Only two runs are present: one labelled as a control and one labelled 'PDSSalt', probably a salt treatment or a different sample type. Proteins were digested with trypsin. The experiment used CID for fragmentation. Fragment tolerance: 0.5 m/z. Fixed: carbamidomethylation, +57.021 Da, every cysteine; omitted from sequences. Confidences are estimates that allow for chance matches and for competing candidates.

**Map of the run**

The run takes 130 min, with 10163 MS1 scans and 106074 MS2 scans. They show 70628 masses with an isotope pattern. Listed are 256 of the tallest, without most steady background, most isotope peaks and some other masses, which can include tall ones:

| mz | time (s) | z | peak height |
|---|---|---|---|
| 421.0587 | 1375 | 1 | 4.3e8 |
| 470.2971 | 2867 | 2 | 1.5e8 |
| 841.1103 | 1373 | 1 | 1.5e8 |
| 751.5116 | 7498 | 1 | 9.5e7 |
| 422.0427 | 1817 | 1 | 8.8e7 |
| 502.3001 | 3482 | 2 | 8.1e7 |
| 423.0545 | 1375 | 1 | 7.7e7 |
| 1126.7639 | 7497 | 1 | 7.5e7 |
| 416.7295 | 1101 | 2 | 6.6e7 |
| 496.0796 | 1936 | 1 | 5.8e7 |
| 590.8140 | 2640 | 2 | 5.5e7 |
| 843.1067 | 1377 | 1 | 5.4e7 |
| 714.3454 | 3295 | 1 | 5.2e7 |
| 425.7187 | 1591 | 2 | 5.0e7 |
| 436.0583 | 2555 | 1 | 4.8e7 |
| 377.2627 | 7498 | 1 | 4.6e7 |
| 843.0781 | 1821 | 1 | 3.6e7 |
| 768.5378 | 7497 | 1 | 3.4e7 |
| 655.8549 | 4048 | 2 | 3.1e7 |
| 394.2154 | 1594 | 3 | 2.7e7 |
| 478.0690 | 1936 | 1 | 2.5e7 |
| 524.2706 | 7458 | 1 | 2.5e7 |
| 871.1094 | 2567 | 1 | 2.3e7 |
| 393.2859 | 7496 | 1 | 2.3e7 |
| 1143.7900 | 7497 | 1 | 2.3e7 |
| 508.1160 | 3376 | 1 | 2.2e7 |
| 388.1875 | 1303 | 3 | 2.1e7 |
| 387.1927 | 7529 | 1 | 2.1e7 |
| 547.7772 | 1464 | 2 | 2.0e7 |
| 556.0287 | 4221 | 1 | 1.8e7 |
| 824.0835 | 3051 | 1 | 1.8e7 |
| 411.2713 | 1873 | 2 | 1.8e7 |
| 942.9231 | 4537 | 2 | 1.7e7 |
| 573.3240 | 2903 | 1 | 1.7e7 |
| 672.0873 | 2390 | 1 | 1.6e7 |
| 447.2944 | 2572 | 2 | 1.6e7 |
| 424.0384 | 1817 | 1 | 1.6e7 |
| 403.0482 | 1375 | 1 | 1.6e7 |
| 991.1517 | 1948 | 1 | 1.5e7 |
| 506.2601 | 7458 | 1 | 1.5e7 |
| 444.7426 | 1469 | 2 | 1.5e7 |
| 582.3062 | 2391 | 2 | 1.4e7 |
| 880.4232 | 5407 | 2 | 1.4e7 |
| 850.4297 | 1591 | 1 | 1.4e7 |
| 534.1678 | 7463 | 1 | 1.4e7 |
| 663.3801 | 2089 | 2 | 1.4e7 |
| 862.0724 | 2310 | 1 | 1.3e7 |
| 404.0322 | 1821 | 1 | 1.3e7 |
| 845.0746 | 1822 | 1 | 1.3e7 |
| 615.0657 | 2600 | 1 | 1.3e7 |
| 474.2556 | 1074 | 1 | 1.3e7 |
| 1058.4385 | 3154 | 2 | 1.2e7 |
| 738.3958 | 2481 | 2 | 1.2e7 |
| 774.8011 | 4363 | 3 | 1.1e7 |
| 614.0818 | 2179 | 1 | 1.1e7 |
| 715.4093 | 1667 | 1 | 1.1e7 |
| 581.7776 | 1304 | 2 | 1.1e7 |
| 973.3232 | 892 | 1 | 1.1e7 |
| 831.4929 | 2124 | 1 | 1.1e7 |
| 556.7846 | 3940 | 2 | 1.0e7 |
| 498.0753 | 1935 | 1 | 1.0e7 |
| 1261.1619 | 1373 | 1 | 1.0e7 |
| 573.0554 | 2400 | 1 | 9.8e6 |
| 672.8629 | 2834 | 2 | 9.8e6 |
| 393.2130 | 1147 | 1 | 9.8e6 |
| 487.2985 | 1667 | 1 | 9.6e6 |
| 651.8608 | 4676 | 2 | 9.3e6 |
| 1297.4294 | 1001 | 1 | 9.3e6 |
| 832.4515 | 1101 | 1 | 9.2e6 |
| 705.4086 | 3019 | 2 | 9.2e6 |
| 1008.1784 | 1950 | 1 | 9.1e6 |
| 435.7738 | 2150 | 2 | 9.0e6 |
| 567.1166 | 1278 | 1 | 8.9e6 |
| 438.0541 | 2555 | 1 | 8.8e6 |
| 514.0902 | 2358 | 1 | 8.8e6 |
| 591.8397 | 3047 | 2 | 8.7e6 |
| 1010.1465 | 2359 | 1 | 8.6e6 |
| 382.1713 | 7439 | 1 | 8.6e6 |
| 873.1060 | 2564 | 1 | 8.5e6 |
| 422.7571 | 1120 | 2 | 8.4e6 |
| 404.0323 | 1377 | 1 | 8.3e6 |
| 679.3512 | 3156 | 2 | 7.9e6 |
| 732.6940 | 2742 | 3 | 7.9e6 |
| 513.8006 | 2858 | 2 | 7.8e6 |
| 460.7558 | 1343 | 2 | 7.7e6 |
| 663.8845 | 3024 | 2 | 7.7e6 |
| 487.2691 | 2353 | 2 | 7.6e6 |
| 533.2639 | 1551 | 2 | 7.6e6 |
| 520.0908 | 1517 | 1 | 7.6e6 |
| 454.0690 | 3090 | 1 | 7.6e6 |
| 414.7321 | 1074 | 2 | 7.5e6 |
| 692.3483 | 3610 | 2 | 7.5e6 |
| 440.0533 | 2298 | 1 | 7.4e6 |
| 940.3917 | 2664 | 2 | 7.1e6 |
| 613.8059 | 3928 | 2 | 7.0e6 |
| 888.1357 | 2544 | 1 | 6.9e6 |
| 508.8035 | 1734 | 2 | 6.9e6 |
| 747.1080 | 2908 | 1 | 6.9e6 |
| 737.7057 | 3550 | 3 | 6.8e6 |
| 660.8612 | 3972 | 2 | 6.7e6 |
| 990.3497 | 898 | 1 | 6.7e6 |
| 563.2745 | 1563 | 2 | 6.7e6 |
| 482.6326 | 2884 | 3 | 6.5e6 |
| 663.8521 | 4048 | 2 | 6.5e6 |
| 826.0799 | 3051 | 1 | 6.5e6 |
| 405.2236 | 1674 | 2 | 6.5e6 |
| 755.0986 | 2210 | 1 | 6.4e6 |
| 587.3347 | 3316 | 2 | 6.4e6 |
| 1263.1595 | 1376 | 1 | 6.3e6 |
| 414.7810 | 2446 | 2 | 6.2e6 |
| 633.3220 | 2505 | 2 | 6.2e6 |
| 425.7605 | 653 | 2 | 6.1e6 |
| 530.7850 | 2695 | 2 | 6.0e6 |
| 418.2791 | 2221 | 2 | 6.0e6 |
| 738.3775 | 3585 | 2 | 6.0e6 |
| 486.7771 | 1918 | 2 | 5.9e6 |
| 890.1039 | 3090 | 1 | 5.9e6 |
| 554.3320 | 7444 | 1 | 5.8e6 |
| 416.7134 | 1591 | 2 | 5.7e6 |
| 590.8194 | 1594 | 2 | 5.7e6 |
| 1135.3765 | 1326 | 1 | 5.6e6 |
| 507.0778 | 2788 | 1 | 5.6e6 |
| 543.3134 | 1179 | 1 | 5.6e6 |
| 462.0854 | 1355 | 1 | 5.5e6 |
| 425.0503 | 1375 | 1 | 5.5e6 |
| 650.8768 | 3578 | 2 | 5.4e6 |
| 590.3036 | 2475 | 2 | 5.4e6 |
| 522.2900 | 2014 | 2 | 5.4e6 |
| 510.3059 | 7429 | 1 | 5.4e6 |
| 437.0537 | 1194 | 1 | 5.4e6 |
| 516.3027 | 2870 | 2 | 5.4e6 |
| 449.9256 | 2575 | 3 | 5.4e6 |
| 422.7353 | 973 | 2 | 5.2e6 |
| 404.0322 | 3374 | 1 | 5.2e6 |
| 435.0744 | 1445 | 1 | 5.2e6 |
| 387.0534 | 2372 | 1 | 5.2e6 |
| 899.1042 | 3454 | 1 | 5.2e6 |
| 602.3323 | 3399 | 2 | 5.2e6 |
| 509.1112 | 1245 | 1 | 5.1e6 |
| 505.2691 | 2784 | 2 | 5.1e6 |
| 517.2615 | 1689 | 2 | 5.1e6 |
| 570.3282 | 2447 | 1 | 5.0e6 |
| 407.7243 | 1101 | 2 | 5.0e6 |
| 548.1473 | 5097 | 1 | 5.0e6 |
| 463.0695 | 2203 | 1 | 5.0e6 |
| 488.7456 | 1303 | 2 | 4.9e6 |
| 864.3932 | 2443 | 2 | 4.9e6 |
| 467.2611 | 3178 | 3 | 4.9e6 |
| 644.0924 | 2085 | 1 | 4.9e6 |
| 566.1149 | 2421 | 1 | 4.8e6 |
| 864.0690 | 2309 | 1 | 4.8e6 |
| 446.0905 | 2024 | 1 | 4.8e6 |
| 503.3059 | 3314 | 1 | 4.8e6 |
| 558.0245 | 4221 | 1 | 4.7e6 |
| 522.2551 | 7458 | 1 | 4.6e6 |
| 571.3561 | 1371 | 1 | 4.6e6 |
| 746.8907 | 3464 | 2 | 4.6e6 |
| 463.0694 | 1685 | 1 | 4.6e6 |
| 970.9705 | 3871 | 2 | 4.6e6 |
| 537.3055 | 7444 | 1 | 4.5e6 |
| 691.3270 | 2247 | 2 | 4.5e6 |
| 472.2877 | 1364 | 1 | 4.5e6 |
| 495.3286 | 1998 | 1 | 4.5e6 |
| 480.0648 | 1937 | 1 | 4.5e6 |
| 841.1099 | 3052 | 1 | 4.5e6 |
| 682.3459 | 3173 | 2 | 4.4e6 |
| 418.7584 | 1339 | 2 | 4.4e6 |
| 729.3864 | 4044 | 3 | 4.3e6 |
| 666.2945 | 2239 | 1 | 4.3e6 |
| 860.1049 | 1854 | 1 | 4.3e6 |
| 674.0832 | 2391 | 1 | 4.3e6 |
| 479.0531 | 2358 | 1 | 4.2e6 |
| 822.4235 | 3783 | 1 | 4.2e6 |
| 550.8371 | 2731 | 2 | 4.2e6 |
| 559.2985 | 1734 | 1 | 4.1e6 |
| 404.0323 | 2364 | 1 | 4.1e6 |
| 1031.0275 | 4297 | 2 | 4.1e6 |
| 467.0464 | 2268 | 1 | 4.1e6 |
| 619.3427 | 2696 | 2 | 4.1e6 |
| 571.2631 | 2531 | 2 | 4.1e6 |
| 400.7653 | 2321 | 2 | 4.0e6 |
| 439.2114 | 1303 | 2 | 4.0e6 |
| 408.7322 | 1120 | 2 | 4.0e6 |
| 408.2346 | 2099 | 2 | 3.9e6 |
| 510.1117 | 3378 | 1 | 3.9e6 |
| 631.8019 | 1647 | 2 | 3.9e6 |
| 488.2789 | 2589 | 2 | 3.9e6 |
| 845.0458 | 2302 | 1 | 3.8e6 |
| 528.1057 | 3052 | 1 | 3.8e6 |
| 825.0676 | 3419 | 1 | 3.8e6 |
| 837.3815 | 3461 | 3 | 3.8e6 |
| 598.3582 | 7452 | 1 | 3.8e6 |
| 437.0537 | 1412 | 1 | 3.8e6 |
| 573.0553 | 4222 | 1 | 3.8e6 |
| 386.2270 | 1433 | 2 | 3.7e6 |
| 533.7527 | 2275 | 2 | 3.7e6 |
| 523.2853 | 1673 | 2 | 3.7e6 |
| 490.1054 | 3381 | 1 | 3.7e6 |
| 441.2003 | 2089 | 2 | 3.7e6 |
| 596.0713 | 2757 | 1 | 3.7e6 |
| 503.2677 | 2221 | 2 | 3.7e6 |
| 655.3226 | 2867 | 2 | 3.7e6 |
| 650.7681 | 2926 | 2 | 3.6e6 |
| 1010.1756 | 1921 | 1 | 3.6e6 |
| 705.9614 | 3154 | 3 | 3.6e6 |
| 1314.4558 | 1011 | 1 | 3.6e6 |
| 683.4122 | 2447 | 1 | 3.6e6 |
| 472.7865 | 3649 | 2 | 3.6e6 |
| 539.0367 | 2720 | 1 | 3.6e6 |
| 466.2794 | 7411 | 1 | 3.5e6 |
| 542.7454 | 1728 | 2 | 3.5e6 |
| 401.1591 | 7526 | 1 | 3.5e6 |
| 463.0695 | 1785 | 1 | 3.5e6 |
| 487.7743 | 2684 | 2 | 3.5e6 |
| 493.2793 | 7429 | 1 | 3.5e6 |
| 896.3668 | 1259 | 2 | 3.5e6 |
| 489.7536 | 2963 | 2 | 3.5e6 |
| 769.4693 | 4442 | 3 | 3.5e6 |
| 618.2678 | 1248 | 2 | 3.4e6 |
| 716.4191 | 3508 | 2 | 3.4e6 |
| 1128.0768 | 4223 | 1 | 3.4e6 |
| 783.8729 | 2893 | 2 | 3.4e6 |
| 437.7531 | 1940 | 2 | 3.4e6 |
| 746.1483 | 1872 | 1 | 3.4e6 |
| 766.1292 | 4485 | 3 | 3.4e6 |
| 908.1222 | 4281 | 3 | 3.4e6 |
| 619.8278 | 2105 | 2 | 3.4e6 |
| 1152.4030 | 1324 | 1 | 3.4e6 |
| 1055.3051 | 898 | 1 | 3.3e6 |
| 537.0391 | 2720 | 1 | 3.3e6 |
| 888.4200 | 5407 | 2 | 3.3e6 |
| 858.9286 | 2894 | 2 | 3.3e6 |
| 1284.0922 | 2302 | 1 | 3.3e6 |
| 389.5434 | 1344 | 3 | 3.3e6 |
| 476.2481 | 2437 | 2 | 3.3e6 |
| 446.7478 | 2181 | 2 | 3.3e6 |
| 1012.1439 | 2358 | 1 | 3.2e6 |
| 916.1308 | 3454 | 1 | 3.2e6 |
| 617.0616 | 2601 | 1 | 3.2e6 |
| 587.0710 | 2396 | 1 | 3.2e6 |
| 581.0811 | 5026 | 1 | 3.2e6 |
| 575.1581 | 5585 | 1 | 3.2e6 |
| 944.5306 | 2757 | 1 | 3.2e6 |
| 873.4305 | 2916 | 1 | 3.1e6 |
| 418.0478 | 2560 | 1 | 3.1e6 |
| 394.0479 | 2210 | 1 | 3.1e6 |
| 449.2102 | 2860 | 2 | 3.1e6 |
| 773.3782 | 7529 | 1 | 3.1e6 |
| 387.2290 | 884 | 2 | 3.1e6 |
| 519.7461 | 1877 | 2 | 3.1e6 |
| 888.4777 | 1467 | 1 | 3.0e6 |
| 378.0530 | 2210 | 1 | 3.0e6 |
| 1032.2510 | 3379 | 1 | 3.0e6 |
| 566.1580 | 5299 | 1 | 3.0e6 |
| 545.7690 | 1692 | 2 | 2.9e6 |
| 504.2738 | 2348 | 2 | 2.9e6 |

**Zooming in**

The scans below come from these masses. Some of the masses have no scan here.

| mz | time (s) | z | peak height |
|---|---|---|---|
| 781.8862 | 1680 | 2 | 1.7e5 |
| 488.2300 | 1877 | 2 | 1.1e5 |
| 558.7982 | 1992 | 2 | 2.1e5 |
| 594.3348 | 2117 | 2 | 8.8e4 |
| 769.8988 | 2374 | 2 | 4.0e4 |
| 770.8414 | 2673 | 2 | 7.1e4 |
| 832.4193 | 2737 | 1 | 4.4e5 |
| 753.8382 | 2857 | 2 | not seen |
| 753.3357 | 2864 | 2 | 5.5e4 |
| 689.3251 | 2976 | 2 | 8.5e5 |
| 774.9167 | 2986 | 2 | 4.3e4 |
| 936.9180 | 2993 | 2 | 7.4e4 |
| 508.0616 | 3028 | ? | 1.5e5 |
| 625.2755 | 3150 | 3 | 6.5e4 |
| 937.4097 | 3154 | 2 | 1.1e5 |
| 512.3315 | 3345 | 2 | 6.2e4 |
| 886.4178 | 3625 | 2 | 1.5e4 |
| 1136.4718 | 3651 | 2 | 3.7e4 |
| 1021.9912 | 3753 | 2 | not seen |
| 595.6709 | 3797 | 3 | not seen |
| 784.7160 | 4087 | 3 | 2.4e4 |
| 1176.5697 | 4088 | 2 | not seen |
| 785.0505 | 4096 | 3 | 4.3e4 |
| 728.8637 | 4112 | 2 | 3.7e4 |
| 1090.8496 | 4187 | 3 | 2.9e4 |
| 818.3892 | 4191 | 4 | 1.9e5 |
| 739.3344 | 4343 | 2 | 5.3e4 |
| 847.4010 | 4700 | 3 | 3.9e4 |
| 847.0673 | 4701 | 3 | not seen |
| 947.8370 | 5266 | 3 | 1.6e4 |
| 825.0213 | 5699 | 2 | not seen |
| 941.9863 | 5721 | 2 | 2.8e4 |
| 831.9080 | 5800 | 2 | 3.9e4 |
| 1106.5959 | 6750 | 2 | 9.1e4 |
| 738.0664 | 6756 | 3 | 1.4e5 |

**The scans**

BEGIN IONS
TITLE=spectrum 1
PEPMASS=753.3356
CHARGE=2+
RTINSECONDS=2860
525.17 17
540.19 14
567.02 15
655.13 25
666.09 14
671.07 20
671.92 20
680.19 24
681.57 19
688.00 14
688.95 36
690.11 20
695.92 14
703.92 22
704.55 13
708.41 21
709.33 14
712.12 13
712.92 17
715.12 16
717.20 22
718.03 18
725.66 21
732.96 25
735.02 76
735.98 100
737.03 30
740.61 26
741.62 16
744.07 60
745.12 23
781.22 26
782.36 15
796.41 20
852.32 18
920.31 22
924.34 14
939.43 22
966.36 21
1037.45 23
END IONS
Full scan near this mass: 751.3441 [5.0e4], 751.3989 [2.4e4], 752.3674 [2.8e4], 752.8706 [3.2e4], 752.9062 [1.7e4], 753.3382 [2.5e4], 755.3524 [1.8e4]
Proposed peptide: YTGFANATFDQDR
Conf.: probable, 85%
Fragment ions: [(680.19, "y5"), (781.22, "y6"), (852.32, "y7"), (966.36, "y8"), (1037.45, "y9"), (540.19, "b5"), (744.07, "precursor-H2O(2+)"), (782.36, "y6 isotope")]

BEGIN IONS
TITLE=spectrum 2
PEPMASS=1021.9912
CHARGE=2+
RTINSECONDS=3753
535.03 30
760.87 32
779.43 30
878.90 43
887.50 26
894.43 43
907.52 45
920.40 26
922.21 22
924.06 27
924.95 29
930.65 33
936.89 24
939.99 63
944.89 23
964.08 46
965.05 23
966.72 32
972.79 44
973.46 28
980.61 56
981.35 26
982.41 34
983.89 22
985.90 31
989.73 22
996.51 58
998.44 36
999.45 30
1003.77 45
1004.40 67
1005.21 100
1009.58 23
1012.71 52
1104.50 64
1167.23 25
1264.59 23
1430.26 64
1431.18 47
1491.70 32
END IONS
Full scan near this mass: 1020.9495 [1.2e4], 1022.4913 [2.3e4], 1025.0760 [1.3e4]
Proposed peptide: QTGPPASADNPLDFSGVDVR
Conf.: probable, 90%
Fragment ions: [(779.43, "y7"), (894.43, "y8"), (1104.50, "y10"), (1491.70, "y14"), (878.90, "y17(2+)"), (907.52, "y18(2+)"), (1264.59, "b13"), (922.21, "b10-NH3"), (1012.71, "precursor-H2O(2+)")]

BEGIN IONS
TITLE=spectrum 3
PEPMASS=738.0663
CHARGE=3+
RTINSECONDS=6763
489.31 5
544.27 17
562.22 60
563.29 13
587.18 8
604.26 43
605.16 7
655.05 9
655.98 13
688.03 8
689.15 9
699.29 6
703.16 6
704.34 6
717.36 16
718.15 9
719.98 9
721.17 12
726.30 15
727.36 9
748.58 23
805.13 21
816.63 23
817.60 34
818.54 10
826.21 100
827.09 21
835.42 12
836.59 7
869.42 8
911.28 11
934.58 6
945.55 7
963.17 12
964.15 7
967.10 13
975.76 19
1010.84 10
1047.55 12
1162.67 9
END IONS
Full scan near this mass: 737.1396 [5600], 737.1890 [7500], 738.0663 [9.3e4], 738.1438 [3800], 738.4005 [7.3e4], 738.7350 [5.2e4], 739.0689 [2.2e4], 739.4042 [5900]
Proposed peptide: FDEGLPPILTALEVLDNSIR
Conf.: probable, 90%
Fragment ions: [(489.31, "y4"), (604.26, "y5"), (717.36, "y6"), (816.63, "y7"), (945.55, "y8"), (826.21, "y15(2+)"), (911.28, "y17(2+)"), (975.76, "y18(2+)"), (562.22, "b5"), (869.42, "b8"), (748.58, "b14(2+)"), (805.13, "b15(2+)"), (963.17, "b18(2+)"), (587.18, "y5-NH3"), (719.98, "y13-H2O(2+)"), (544.27, "b5-H2O"), (563.29, "b5 isotope"), (605.16, "y5 isotope")]

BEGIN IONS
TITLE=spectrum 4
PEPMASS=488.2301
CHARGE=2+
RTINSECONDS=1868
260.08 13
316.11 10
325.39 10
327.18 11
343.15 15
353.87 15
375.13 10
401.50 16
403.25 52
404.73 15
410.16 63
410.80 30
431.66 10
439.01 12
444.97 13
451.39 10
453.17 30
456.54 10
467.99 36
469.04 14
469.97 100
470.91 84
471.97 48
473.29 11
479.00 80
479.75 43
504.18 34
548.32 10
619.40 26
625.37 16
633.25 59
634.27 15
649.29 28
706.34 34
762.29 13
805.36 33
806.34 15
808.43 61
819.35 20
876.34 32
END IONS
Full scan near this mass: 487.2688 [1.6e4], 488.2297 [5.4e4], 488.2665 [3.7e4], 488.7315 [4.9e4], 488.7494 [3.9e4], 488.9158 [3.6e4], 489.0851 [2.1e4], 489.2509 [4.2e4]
Proposed peptide: VGWEEEAR
Conf.: confident, 99%
Fragment ions: [(375.13, "y3"), (504.18, "y4"), (633.25, "y5"), (819.35, "y6"), (410.16, "y6(2+)"), (876.34, "y7"), (343.15, "b3"), (479.00, "precursor-H2O(2+)"), (634.27, "y5 isotope")]

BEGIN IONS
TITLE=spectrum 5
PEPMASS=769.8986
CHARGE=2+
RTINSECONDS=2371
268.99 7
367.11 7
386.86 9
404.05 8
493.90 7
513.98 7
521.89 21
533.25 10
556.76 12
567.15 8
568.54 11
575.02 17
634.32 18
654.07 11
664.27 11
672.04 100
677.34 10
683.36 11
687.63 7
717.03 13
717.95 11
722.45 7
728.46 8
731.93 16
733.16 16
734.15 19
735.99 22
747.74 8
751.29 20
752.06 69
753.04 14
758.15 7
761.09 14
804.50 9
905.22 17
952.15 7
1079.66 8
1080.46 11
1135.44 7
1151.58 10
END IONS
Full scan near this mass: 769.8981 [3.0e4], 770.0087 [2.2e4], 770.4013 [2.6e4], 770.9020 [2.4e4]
Proposed peptide: ATSSISSTAVTGEISK
Conf.: confident, 99%
Fragment ions: [(533.25, "y5"), (804.50, "y8"), (1079.66, "y11"), (634.32, "y6 or b7"), (905.22, "y9 or b10"), (761.09, "precursor-H2O(2+)")]

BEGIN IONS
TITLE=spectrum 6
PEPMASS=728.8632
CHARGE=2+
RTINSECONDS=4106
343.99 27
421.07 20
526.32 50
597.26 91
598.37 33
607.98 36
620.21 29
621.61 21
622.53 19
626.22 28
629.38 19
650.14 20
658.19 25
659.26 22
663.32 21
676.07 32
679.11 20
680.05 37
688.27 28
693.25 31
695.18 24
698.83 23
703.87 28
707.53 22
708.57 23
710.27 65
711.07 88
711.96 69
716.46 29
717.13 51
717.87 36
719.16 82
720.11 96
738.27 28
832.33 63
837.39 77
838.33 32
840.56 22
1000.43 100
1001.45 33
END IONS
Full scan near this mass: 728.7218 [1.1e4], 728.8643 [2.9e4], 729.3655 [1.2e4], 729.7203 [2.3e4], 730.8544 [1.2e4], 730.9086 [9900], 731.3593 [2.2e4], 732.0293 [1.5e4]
Proposed peptide: LDDLYVDSFEIK
Conf.: probable, 90%
Fragment ions: [(738.27, "y6"), (837.39, "y7"), (1000.43, "y8"), (343.99, "b3"), (620.21, "b5"), (663.32, "y11-H2O(2+)"), (720.11, "precursor-H2O(2+)"), (838.33, "y7 isotope"), (1001.45, "y8 isotope")]

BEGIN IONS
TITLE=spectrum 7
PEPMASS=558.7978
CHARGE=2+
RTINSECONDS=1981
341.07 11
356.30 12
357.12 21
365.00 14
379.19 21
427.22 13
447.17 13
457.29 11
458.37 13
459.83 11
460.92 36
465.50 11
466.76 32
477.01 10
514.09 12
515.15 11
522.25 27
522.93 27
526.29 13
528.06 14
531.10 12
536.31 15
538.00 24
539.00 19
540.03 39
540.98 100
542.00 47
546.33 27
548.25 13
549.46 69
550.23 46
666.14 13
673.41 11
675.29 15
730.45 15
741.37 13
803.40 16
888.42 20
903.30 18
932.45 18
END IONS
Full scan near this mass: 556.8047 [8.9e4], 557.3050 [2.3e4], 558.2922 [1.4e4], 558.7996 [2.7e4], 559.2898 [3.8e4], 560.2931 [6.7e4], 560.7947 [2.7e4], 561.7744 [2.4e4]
Proposed peptide: ALEQLDAAASK
Conf.: confident, 98%
Fragment ions: [(447.17, "y5"), (675.29, "y7"), (803.40, "y8"), (932.45, "y9"), (466.76, "y9(2+)"), (741.37, "b7"), (549.46, "precursor-H2O(2+)")]

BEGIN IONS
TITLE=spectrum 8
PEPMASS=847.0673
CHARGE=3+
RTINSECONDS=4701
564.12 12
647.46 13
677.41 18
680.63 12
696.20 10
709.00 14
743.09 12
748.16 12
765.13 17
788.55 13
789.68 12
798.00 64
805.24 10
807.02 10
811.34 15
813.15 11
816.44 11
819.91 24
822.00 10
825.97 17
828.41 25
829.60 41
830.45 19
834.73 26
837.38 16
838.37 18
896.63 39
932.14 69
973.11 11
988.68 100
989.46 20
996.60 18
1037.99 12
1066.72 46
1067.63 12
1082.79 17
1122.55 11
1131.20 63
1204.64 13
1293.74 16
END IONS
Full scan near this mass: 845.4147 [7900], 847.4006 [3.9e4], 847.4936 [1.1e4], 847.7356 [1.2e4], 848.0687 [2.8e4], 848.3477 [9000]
Proposed peptide: MFEGVIATSYNEGDKFFIDPMK
Conf.: probable, 90%
Fragment ions: [(896.63, "y15(2+)"), (932.14, "y16(2+)"), (988.68, "y17(2+)"), (1037.99, "y18(2+)"), (1066.72, "y19(2+)"), (1131.20, "y20(2+)"), (1204.64, "y21(2+)"), (564.12, "b5"), (677.41, "b6"), (822.00, "b15(2+)")]

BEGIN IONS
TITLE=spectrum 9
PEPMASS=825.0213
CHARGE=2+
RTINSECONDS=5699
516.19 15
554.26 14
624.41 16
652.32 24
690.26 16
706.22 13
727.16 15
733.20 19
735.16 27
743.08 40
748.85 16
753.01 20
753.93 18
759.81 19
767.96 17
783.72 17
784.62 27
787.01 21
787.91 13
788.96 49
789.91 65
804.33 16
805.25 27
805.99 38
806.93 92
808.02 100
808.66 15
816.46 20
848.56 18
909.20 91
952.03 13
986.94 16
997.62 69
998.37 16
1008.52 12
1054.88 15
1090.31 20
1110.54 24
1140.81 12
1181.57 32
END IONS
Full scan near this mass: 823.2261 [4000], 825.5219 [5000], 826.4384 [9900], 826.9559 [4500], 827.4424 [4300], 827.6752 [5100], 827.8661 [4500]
Proposed peptide: AIALVAIPISLALLDR
Conf.: likely, 65%
Fragment ions: [(516.19, "y4"), (997.62, "y9"), (1110.54, "y10"), (1181.57, "y11"), (789.91, "y15(2+)"), (652.32, "b7"), (624.41, "a7")]

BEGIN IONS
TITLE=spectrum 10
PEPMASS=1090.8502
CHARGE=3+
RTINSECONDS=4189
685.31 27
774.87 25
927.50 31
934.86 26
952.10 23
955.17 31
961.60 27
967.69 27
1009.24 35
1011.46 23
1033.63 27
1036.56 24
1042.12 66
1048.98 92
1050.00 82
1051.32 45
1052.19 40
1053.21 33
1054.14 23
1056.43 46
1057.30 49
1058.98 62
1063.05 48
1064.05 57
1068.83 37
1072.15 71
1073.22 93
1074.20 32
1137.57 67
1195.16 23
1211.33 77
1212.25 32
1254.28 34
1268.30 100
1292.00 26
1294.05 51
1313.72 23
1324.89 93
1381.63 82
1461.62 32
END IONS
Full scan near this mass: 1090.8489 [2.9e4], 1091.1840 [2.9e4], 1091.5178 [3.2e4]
Proposed peptide: DAYCLLNFGDSITTDHISPAGSIHPDSPAAK
Conf.: probable, 90%
Fragment ions: [(685.31, "y7"), (1137.57, "y23(2+)"), (1211.33, "y24(2+)"), (1268.30, "y25(2+)"), (1324.89, "y26(2+)"), (1381.63, "y27(2+)"), (1461.62, "y28(2+)"), (1294.05, "b24(2+)")]

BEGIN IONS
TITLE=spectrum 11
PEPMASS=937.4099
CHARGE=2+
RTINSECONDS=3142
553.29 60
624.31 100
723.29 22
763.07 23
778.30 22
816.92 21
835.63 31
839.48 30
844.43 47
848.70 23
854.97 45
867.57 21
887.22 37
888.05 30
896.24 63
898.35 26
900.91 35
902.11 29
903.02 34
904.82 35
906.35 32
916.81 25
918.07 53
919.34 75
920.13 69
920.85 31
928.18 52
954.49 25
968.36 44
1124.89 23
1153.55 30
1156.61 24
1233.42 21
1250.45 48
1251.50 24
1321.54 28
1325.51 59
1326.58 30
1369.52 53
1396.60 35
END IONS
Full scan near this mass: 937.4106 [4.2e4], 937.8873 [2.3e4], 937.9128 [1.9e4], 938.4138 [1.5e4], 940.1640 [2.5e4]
Proposed peptide: DAYQAN[Deamidated]GGGANMVASGFSR
Conf.: probable, 95%
Fragment ions: [(553.29, "y5"), (624.31, "y6"), (723.29, "y7"), (968.36, "y9"), (1153.55, "y12"), (1325.51, "y14"), (1396.60, "y15"), (763.07, "y16(2+)"), (844.43, "y17(2+)"), (778.30, "b8"), (906.35, "b10"), (1250.45, "b13"), (1321.54, "b14"), (1233.42, "b13-NH3"), (928.18, "precursor-H2O(2+)"), (1251.50, "b13 isotope"), (1326.58, "y14 isotope")]

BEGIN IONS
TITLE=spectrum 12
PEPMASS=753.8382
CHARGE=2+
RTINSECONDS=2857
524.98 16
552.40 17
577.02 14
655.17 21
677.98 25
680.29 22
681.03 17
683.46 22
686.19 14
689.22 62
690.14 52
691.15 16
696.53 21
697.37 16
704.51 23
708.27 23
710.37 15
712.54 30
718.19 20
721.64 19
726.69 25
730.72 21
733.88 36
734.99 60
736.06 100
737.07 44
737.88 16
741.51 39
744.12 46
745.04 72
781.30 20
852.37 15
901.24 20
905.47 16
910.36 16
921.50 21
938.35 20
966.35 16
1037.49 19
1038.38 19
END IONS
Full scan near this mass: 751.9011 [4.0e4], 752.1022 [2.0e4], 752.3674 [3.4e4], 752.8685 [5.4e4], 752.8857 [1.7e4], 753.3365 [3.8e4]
Proposed peptide: YTGFANATFDQDR picked at isotope +1
Conf.: probable, 85%
Fragment ions: [(680.29, "y5"), (781.30, "y6"), (852.37, "y7"), (966.35, "y8"), (1037.49, "y9"), (708.27, "b7-NH3"), (744.12, "precursor-H2O(2+)")]

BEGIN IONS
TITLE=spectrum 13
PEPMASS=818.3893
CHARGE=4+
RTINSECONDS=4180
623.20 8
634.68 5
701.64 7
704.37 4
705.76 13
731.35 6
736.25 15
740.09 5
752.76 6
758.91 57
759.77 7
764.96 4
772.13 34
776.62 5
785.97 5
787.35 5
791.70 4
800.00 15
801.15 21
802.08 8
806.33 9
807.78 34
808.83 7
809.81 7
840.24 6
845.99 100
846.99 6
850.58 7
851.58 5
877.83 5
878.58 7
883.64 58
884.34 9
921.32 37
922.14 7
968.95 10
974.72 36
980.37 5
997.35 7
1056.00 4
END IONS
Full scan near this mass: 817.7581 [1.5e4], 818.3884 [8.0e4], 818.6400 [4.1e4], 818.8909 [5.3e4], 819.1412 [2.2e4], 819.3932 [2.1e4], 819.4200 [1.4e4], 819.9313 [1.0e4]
Proposed peptide: DAYCLLNFGDSITTDHISPAGSIHPDSPAAK
Conf.: probable, 90%
Fragment ions: [(758.91, "y23(3+)"), (807.78, "y24(3+)"), (845.99, "y25(3+)"), (883.64, "y26(3+)"), (921.32, "y27(3+)"), (974.72, "y28(3+)"), (623.20, "b5"), (736.25, "b6"), (997.35, "b8"), (968.95, "b17(2+)"), (980.37, "b8-NH3")]

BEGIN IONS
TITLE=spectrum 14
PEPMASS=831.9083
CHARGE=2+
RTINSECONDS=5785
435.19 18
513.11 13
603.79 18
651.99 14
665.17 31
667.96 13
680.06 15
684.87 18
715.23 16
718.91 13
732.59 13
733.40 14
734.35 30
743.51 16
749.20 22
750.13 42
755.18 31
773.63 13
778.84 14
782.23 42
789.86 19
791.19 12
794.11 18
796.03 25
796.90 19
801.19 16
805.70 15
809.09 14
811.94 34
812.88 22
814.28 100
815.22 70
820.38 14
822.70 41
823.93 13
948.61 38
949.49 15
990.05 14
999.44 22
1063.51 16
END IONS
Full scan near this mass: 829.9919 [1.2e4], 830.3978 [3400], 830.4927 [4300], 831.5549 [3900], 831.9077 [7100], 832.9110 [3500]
Proposed peptide: FFSAFDPWPVFFR
Conf.: probable, 90%
Fragment ions: [(665.17, "y5"), (948.61, "y7"), (1063.51, "y8"), (684.87, "y11(2+)"), (715.23, "b6"), (435.19, "b4-H2O"), (822.70, "precursor-H2O(2+)"), (949.49, "y7 isotope")]

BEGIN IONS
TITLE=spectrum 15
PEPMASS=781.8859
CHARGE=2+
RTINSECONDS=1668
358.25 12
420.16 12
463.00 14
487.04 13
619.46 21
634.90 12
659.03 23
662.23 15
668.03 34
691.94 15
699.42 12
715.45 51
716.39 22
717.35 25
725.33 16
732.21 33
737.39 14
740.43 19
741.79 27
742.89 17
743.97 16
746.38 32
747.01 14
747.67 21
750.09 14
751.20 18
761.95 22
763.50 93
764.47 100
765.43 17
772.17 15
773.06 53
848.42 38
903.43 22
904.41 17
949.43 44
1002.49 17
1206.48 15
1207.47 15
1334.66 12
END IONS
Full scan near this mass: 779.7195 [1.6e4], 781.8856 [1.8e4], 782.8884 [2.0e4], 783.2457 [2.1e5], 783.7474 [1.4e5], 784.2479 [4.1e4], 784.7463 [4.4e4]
Proposed peptide: VEQGSLTGETNSVNK
Conf.: confident, 99%
Fragment ions: [(662.23, "y6"), (848.42, "y8"), (949.43, "y9"), (1206.48, "y12"), (1334.66, "y13"), (668.03, "y13(2+)"), (732.21, "y14(2+)"), (715.45, "b7"), (1002.49, "b10"), (659.03, "y13-H2O(2+)"), (773.06, "precursor-H2O(2+)"), (716.39, "b7 isotope"), (1207.47, "y12 isotope")]

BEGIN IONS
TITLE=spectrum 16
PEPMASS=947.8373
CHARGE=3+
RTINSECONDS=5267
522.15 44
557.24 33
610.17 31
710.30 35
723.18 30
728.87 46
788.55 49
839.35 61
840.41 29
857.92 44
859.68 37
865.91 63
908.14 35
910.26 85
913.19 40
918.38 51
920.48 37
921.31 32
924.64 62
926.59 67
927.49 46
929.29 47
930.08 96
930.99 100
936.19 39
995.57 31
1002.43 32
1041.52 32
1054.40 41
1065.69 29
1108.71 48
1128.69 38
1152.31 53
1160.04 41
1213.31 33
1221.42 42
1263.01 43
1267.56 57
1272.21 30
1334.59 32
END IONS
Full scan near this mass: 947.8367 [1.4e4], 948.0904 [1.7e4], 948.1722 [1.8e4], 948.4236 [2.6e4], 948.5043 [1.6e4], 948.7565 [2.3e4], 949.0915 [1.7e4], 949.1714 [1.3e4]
Proposed peptide: WAAAPGPAPDVPILVADASDPASLAAVAAR picked at isotope +1
Conf.: possible, 60%
Fragment ions: [(926.59, "y10"), (1041.52, "y11"), (1128.69, "y12"), (1221.42, "y26(2+)"), (728.87, "b15(2+)"), (1213.31, "b26(2+)"), (1263.01, "b27(2+)"), (927.49, "y10 isotope")]

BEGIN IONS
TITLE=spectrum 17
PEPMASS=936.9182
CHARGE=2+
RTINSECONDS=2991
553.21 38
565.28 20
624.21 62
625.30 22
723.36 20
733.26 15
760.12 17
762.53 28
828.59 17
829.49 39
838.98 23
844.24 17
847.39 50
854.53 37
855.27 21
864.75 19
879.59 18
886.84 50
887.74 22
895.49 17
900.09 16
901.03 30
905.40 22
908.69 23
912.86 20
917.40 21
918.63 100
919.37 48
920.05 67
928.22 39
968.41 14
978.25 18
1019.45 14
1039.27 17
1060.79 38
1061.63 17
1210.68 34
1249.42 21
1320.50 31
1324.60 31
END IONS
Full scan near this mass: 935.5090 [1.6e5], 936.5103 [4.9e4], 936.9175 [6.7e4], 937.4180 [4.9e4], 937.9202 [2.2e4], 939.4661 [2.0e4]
Relative to scan 11, this peptide measures about 0.98 Da lighter. Recurring here: that scan's y5, y6, y7 and y9.
Proposed peptide: DAYQANGGGANMVASGFSR
Conf.: confident, 99%
Fragment ions: [(553.21, "y5"), (624.21, "y6"), (723.36, "y7"), (854.53, "y8"), (968.41, "y9"), (1210.68, "y13"), (1324.60, "y14"), (762.53, "y16(2+)"), (879.59, "y18(2+)"), (905.40, "b10"), (1019.45, "b11"), (1249.42, "b13"), (1320.50, "b14"), (928.22, "precursor-H2O(2+)"), (625.30, "y6 isotope")]

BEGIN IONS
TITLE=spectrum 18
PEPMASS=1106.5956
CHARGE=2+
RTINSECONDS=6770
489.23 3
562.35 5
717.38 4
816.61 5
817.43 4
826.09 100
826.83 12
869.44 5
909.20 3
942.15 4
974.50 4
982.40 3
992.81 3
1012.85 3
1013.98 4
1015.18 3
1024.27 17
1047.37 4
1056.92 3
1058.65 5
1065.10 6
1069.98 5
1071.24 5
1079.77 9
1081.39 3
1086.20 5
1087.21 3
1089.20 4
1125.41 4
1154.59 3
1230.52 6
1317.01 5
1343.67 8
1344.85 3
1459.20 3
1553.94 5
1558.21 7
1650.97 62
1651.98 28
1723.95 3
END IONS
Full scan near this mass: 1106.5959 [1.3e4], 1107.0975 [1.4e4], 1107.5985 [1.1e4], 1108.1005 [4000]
Same neutral mass as scan 3, at another charge and at about the same time. Shared peaks include that scan's b5, b8, y4, y6, y7 and y15(2+).
Proposed peptide: FDEGLPPILTALEVLDNSIR
Conf.: probable, 90%
Fragment ions: [(489.23, "y4"), (717.38, "y6"), (816.61, "y7"), (1058.65, "y9"), (1343.67, "y12"), (1553.94, "y14"), (1650.97, "y15"), (826.09, "y15(2+)"), (562.35, "b5"), (869.44, "b8"), (1154.59, "b11"), (1723.95, "b16"), (1024.27, "y19-H2O(2+)"), (1344.85, "y12 isotope"), (1651.98, "y15 isotope")]

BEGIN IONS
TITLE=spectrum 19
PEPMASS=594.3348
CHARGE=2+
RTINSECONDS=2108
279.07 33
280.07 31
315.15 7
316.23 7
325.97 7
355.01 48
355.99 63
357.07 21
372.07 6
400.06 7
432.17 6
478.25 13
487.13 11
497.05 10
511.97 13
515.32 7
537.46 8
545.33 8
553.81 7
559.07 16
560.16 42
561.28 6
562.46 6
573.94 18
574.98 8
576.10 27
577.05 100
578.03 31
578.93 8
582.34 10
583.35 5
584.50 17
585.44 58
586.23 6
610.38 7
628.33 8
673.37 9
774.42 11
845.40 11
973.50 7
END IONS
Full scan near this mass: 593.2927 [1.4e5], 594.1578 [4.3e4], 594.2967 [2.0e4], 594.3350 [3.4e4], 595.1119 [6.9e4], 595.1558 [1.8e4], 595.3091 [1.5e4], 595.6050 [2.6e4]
Proposed peptide: LTQATLGAEVGK
Conf.: confident, 99%
Fragment ions: [(432.17, "y4"), (560.16, "y6"), (673.37, "y7"), (774.42, "y8"), (845.40, "y9"), (973.50, "y10"), (515.32, "b5"), (628.33, "b6"), (478.25, "y10-H2O(2+)"), (610.38, "b6-H2O"), (315.15, "a3"), (487.13, "y10(2+) or a5"), (585.44, "precursor-H2O(2+)"), (561.28, "y6 isotope")]

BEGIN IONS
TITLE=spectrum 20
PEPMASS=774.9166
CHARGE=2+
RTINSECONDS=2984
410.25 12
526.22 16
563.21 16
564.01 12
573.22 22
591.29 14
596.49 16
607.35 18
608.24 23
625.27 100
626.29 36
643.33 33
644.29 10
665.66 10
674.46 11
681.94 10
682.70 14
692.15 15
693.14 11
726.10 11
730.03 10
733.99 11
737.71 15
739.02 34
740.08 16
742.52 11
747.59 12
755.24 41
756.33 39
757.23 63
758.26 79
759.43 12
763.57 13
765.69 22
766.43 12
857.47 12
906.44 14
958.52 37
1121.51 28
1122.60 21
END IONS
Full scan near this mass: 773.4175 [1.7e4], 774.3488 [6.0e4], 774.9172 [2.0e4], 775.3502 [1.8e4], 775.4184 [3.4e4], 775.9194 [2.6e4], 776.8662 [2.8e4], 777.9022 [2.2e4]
Proposed peptide: TVGGLYTVDPQTAVK
Conf.: probable, 90%
Fragment ions: [(643.33, "y6"), (758.26, "y7"), (857.47, "y8"), (958.52, "y9"), (1121.51, "y10"), (591.29, "b6"), (906.44, "b9"), (410.25, "b5-H2O"), (573.22, "b6-H2O"), (563.21, "a6"), (644.29, "y6 isotope"), (759.43, "y7 isotope"), (1122.60, "y10 isotope")]

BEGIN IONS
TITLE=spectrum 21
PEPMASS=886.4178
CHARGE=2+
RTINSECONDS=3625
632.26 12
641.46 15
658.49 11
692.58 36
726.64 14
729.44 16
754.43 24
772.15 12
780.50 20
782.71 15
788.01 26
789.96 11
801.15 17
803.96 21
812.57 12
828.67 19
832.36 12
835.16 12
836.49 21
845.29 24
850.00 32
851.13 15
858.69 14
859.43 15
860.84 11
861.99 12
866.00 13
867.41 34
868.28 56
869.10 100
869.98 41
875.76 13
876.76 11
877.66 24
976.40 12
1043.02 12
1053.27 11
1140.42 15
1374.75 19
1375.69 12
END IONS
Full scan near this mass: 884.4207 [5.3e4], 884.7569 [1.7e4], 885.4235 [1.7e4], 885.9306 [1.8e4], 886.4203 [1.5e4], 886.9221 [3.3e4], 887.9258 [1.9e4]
Proposed peptide: GSGESDVSSVILSDYTR
Conf.: probable, 90%
Fragment ions: [(641.46, "y5"), (754.43, "y6"), (867.41, "y7"), (1140.42, "y10"), (632.26, "b7"), (877.66, "precursor-H2O(2+)")]

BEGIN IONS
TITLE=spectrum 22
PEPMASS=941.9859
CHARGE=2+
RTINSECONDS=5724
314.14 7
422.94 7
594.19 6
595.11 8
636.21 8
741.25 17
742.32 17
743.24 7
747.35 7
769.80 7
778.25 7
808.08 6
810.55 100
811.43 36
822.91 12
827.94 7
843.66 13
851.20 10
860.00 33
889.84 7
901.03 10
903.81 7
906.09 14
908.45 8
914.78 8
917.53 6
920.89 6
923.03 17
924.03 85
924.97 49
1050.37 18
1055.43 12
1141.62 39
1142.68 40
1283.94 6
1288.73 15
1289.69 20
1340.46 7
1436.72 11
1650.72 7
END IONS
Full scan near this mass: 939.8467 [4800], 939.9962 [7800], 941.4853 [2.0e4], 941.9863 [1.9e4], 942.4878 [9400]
Proposed peptide: FDPSFFPLLAVEDVASK picked at isotope +1
Conf.: likely, 70%
Fragment ions: [(747.35, "y7"), (1141.62, "y11"), (1288.73, "y12"), (810.55, "y15(2+)"), (594.19, "b5"), (741.25, "b6")]

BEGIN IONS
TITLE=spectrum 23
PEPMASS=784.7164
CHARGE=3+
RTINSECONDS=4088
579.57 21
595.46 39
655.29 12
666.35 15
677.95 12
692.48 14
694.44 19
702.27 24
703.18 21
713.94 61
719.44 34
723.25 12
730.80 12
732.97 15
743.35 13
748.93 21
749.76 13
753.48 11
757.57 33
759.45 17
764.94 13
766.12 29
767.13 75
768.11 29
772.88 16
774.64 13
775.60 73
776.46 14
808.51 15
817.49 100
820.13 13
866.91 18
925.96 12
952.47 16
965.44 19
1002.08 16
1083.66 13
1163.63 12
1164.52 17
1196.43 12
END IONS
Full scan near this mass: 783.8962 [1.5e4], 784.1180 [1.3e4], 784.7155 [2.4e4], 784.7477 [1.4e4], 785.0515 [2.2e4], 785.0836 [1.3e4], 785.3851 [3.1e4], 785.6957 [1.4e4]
Proposed peptide: SVYVGNVPQNVTEADLENEFK
Conf.: probable, 90%
Fragment ions: [(666.35, "y5"), (965.44, "y8"), (817.49, "y14(2+)"), (866.91, "y15(2+)"), (952.47, "y17(2+)"), (1002.08, "y18(2+)"), (1083.66, "y19(2+)"), (719.44, "b7"), (579.57, "b11(2+)"), (694.44, "b13(2+)")]

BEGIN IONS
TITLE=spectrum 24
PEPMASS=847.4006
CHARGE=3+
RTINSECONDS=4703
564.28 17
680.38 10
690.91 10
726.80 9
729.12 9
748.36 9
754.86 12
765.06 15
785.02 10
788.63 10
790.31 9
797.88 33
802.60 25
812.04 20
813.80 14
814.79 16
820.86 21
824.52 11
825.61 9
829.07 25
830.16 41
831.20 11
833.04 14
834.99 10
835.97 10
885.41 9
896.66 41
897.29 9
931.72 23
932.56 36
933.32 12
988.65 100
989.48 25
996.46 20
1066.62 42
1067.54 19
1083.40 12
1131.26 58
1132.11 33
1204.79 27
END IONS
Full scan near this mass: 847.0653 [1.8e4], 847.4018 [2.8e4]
Proposed peptide: MFEGVIATSYNEGDKFFIDPMK picked at isotope +1
Conf.: probable, 90%
Fragment ions: [(897.29, "y7"), (802.60, "y13(2+)"), (896.66, "y15(2+)"), (988.65, "y17(2+)"), (1066.62, "y19(2+)"), (1131.26, "y20(2+)"), (1204.79, "y21(2+)"), (564.28, "b5"), (748.36, "b7"), (1083.40, "b19(2+)")]

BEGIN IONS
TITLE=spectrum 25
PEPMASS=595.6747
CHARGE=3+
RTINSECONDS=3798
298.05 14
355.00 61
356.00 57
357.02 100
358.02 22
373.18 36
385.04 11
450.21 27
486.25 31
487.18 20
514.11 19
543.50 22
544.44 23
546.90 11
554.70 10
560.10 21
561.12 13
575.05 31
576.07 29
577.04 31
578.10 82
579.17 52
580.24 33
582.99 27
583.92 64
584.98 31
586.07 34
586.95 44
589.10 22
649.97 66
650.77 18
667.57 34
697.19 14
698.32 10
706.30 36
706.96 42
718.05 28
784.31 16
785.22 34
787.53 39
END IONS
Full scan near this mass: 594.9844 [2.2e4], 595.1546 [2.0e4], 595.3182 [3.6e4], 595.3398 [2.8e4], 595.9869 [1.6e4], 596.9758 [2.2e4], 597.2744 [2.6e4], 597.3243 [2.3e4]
Proposed peptide: TDYGRPPSVLVLLPTR picked at isotope +1
Conf.: possible, 40%
Fragment ions: [(373.18, "y3"), (486.25, "y4"), (450.21, "y12(3+)"), (784.31, "y14(2+)"), (787.53, "b7"), (649.97, "b12(2+)"), (706.30, "b13(2+)")]

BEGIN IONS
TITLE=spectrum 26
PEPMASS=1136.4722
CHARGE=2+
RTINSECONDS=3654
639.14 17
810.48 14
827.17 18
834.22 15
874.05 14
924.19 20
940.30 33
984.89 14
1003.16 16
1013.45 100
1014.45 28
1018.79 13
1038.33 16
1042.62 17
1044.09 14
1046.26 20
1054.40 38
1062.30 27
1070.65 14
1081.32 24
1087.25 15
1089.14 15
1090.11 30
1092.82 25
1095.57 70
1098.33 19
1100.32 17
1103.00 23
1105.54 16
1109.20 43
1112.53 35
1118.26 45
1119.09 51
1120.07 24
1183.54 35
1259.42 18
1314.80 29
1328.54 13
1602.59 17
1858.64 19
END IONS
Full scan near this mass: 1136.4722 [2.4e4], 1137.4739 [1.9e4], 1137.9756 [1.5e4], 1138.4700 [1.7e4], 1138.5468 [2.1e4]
Proposed peptide: EQGVNEDDAMAVADMEYGAEK
Conf.: probable, 90%
Fragment ions: [(827.17, "y7"), (1013.45, "y9"), (1112.53, "y10"), (1183.54, "y11"), (1314.80, "y12"), (1858.64, "y17"), (1259.42, "b12"), (810.48, "y7-NH3"), (639.14, "b6-H2O"), (940.30, "b9-H2O"), (1014.45, "y9 isotope")]

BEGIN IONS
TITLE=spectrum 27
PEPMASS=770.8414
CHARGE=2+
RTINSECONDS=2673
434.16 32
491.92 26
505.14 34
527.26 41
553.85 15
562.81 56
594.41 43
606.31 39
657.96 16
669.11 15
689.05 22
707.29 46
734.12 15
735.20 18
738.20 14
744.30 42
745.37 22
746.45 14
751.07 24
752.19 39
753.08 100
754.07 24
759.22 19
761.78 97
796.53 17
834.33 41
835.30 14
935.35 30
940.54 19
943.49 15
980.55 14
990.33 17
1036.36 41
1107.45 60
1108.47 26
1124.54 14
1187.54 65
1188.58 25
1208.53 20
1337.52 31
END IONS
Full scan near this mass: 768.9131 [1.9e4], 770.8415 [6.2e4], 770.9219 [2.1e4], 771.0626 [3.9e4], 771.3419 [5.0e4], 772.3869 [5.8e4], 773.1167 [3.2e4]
Proposed peptide: IFGDQDSATTATEGQ
Conf.: confident, 99%
Fragment ions: [(434.16, "y4"), (505.14, "y5"), (606.31, "y6"), (707.29, "y7"), (980.55, "y10"), (1108.47, "y11"), (834.33, "b8"), (935.35, "b9"), (1036.36, "b10"), (1107.45, "b11"), (1208.53, "b12"), (1337.52, "b13"), (761.78, "precursor-H2O(2+)"), (835.30, "b8 isotope")]

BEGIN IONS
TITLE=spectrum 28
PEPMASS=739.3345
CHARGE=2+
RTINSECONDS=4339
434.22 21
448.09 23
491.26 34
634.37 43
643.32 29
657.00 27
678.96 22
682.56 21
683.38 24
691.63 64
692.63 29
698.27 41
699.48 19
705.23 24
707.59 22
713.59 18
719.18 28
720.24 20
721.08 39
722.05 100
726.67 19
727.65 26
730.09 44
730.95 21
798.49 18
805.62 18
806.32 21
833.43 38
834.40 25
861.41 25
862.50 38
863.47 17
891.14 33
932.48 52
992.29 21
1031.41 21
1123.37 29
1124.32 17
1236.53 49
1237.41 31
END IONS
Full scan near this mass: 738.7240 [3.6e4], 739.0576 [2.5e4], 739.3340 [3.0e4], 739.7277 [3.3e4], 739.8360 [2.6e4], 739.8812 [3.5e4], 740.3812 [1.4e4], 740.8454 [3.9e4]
Proposed peptide: LQLMMYNDM[Oxidation]FR
Conf.: confident, 98%
Fragment ions: [(698.27, "y5"), (861.41, "y6"), (992.29, "y7"), (1123.37, "y8"), (1236.53, "y9"), (730.09, "precursor-H2O(2+)"), (1124.32, "y8 isotope"), (1237.41, "y9 isotope")]

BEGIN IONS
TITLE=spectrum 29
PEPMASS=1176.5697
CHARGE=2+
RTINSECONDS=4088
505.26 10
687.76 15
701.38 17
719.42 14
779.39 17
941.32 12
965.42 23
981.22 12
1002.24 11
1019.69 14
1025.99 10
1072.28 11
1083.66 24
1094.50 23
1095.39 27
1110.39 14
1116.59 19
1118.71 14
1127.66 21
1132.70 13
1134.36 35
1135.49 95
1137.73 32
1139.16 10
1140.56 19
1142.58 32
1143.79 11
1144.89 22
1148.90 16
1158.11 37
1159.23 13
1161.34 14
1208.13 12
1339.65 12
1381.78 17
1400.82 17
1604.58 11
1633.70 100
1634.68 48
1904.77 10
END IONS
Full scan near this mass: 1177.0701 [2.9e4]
Same neutral mass as scan 23, in a different charge state and at about the same time. Recurring here: scan 23's b7, y8, y18(2+) and y19(2+).
Proposed peptide: SVYVGNVPQNVTEADLENEFK
Conf.: probable, 90%
Fragment ions: [(779.39, "y6"), (965.42, "y8"), (1094.50, "y9"), (1633.70, "y14"), (1002.24, "y18(2+)"), (1083.66, "y19(2+)"), (719.42, "b7"), (701.38, "b7-H2O"), (1140.56, "b11-NH3"), (1634.68, "y14 isotope")]

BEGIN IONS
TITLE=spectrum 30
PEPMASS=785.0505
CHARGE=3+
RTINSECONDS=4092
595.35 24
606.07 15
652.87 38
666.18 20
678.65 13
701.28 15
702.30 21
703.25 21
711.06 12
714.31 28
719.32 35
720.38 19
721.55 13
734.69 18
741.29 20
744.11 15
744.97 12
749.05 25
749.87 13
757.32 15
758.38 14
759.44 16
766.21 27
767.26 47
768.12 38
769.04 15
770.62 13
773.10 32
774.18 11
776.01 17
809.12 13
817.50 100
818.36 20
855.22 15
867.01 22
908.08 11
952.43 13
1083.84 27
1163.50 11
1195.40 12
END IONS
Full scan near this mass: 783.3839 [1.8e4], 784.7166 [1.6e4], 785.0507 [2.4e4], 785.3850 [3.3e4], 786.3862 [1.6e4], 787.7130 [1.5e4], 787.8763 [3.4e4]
Proposed peptide: SVYVGNVPQNVTEADLENEFK picked at isotope +1
Conf.: probable, 90%
Fragment ions: [(666.18, "y5"), (1195.40, "y10"), (817.50, "y14(2+)"), (867.01, "y15(2+)"), (952.43, "y17(2+)"), (1083.84, "y19(2+)"), (719.32, "b7"), (701.28, "b7-H2O"), (702.30, "b7-NH3"), (720.38, "b7 isotope")]

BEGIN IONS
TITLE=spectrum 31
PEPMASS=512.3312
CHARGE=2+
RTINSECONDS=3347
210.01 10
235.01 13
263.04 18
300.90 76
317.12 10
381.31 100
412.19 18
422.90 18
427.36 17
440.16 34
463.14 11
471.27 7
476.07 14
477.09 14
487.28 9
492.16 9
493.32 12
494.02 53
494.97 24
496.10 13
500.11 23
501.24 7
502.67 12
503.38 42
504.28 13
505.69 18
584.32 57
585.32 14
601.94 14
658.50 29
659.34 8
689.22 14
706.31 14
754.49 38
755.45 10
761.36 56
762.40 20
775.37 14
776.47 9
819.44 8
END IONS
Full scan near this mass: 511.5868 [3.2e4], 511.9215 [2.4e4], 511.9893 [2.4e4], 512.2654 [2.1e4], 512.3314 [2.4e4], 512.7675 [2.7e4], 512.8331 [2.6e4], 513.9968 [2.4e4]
Proposed peptide: LGVGLPIQVK
Conf.: probable, 90%
Fragment ions: [(487.28, "y4"), (584.32, "y5"), (754.49, "y7"), (427.36, "y8(2+)"), (440.16, "b5"), (503.38, "precursor-H2O(2+)"), (585.32, "y5 isotope"), (755.45, "y7 isotope")]

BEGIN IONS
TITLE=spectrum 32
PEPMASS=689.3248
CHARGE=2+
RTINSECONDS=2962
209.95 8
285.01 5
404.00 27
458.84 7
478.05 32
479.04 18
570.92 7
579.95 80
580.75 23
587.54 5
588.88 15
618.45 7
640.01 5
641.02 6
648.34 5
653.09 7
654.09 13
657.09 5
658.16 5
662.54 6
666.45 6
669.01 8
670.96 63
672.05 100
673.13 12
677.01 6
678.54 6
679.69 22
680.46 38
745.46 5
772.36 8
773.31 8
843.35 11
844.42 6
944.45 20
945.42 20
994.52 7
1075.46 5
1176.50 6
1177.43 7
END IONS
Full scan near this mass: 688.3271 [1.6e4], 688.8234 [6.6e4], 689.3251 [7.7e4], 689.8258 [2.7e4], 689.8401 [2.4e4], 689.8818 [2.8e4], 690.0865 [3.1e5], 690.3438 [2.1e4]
Proposed peptide: ISTMTADEYFAK picked at isotope +1
Conf.: confident, 99%
Fragment ions: [(772.36, "y6"), (843.35, "y7"), (944.45, "y8"), (1075.46, "y9"), (1176.50, "y10"), (588.88, "y10(2+)"), (579.95, "y10-H2O(2+)"), (994.52, "b9-H2O"), (679.69, "precursor-H2O(2+)"), (844.42, "y7 isotope")]

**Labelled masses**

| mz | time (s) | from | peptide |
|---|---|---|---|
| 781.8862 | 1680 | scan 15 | VEQGSLTGETNSVNK |
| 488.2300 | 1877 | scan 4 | VGWEEEAR |
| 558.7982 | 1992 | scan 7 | ALEQLDAAASK |
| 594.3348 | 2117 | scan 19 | LTQATLGAEVGK |
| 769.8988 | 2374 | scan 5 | ATSSISSTAVTGEISK |
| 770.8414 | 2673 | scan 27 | IFGDQDSATTATEGQ |
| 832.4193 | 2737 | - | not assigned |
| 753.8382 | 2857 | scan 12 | YTGFANATFDQDR picked at isotope +1 |
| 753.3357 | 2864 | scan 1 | YTGFANATFDQDR |
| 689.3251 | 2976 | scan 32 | ISTMTADEYFAK picked at isotope +1 |
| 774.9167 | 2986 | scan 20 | TVGGLYTVDPQTAVK |
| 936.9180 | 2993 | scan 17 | DAYQANGGGANMVASGFSR |
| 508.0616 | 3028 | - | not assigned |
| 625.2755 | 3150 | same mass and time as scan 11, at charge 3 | DAYQAN[Deamidated]GGGANMVASGFSR |
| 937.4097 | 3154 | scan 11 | DAYQAN[Deamidated]GGGANMVASGFSR |
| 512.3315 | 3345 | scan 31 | LGVGLPIQVK |
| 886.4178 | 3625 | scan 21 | GSGESDVSSVILSDYTR |
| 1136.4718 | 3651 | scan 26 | EQGVNEDDAMAVADMEYGAEK |
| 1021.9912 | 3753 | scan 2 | QTGPPASADNPLDFSGVDVR |
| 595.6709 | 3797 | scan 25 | TDYGRPPSVLVLLPTR picked at isotope +1 (only a guess) |
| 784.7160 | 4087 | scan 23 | SVYVGNVPQNVTEADLENEFK |
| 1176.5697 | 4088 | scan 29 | SVYVGNVPQNVTEADLENEFK |
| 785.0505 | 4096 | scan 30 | SVYVGNVPQNVTEADLENEFK picked at isotope +1 |
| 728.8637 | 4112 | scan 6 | LDDLYVDSFEIK |
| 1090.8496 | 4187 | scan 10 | DAYCLLNFGDSITTDHISPAGSIHPDSPAAK |
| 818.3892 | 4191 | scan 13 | DAYCLLNFGDSITTDHISPAGSIHPDSPAAK |
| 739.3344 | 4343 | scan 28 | LQLMMYNDM[Oxidation]FR |
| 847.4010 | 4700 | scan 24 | MFEGVIATSYNEGDKFFIDPMK picked at isotope +1 |
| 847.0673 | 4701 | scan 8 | MFEGVIATSYNEGDKFFIDPMK |
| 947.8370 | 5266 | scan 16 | WAAAPGPAPDVPILVADASDPASLAAVAAR picked at isotope +1 (uncertain) |
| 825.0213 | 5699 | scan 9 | AIALVAIPISLALLDR (uncertain) |
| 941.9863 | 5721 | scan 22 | FDPSFFPLLAVEDVASK picked at isotope +1 (uncertain) |
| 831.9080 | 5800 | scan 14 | FFSAFDPWPVFFR |
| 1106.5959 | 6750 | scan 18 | FDEGLPPILTALEVLDNSIR |
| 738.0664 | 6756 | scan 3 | FDEGLPPILTALEVLDNSIR |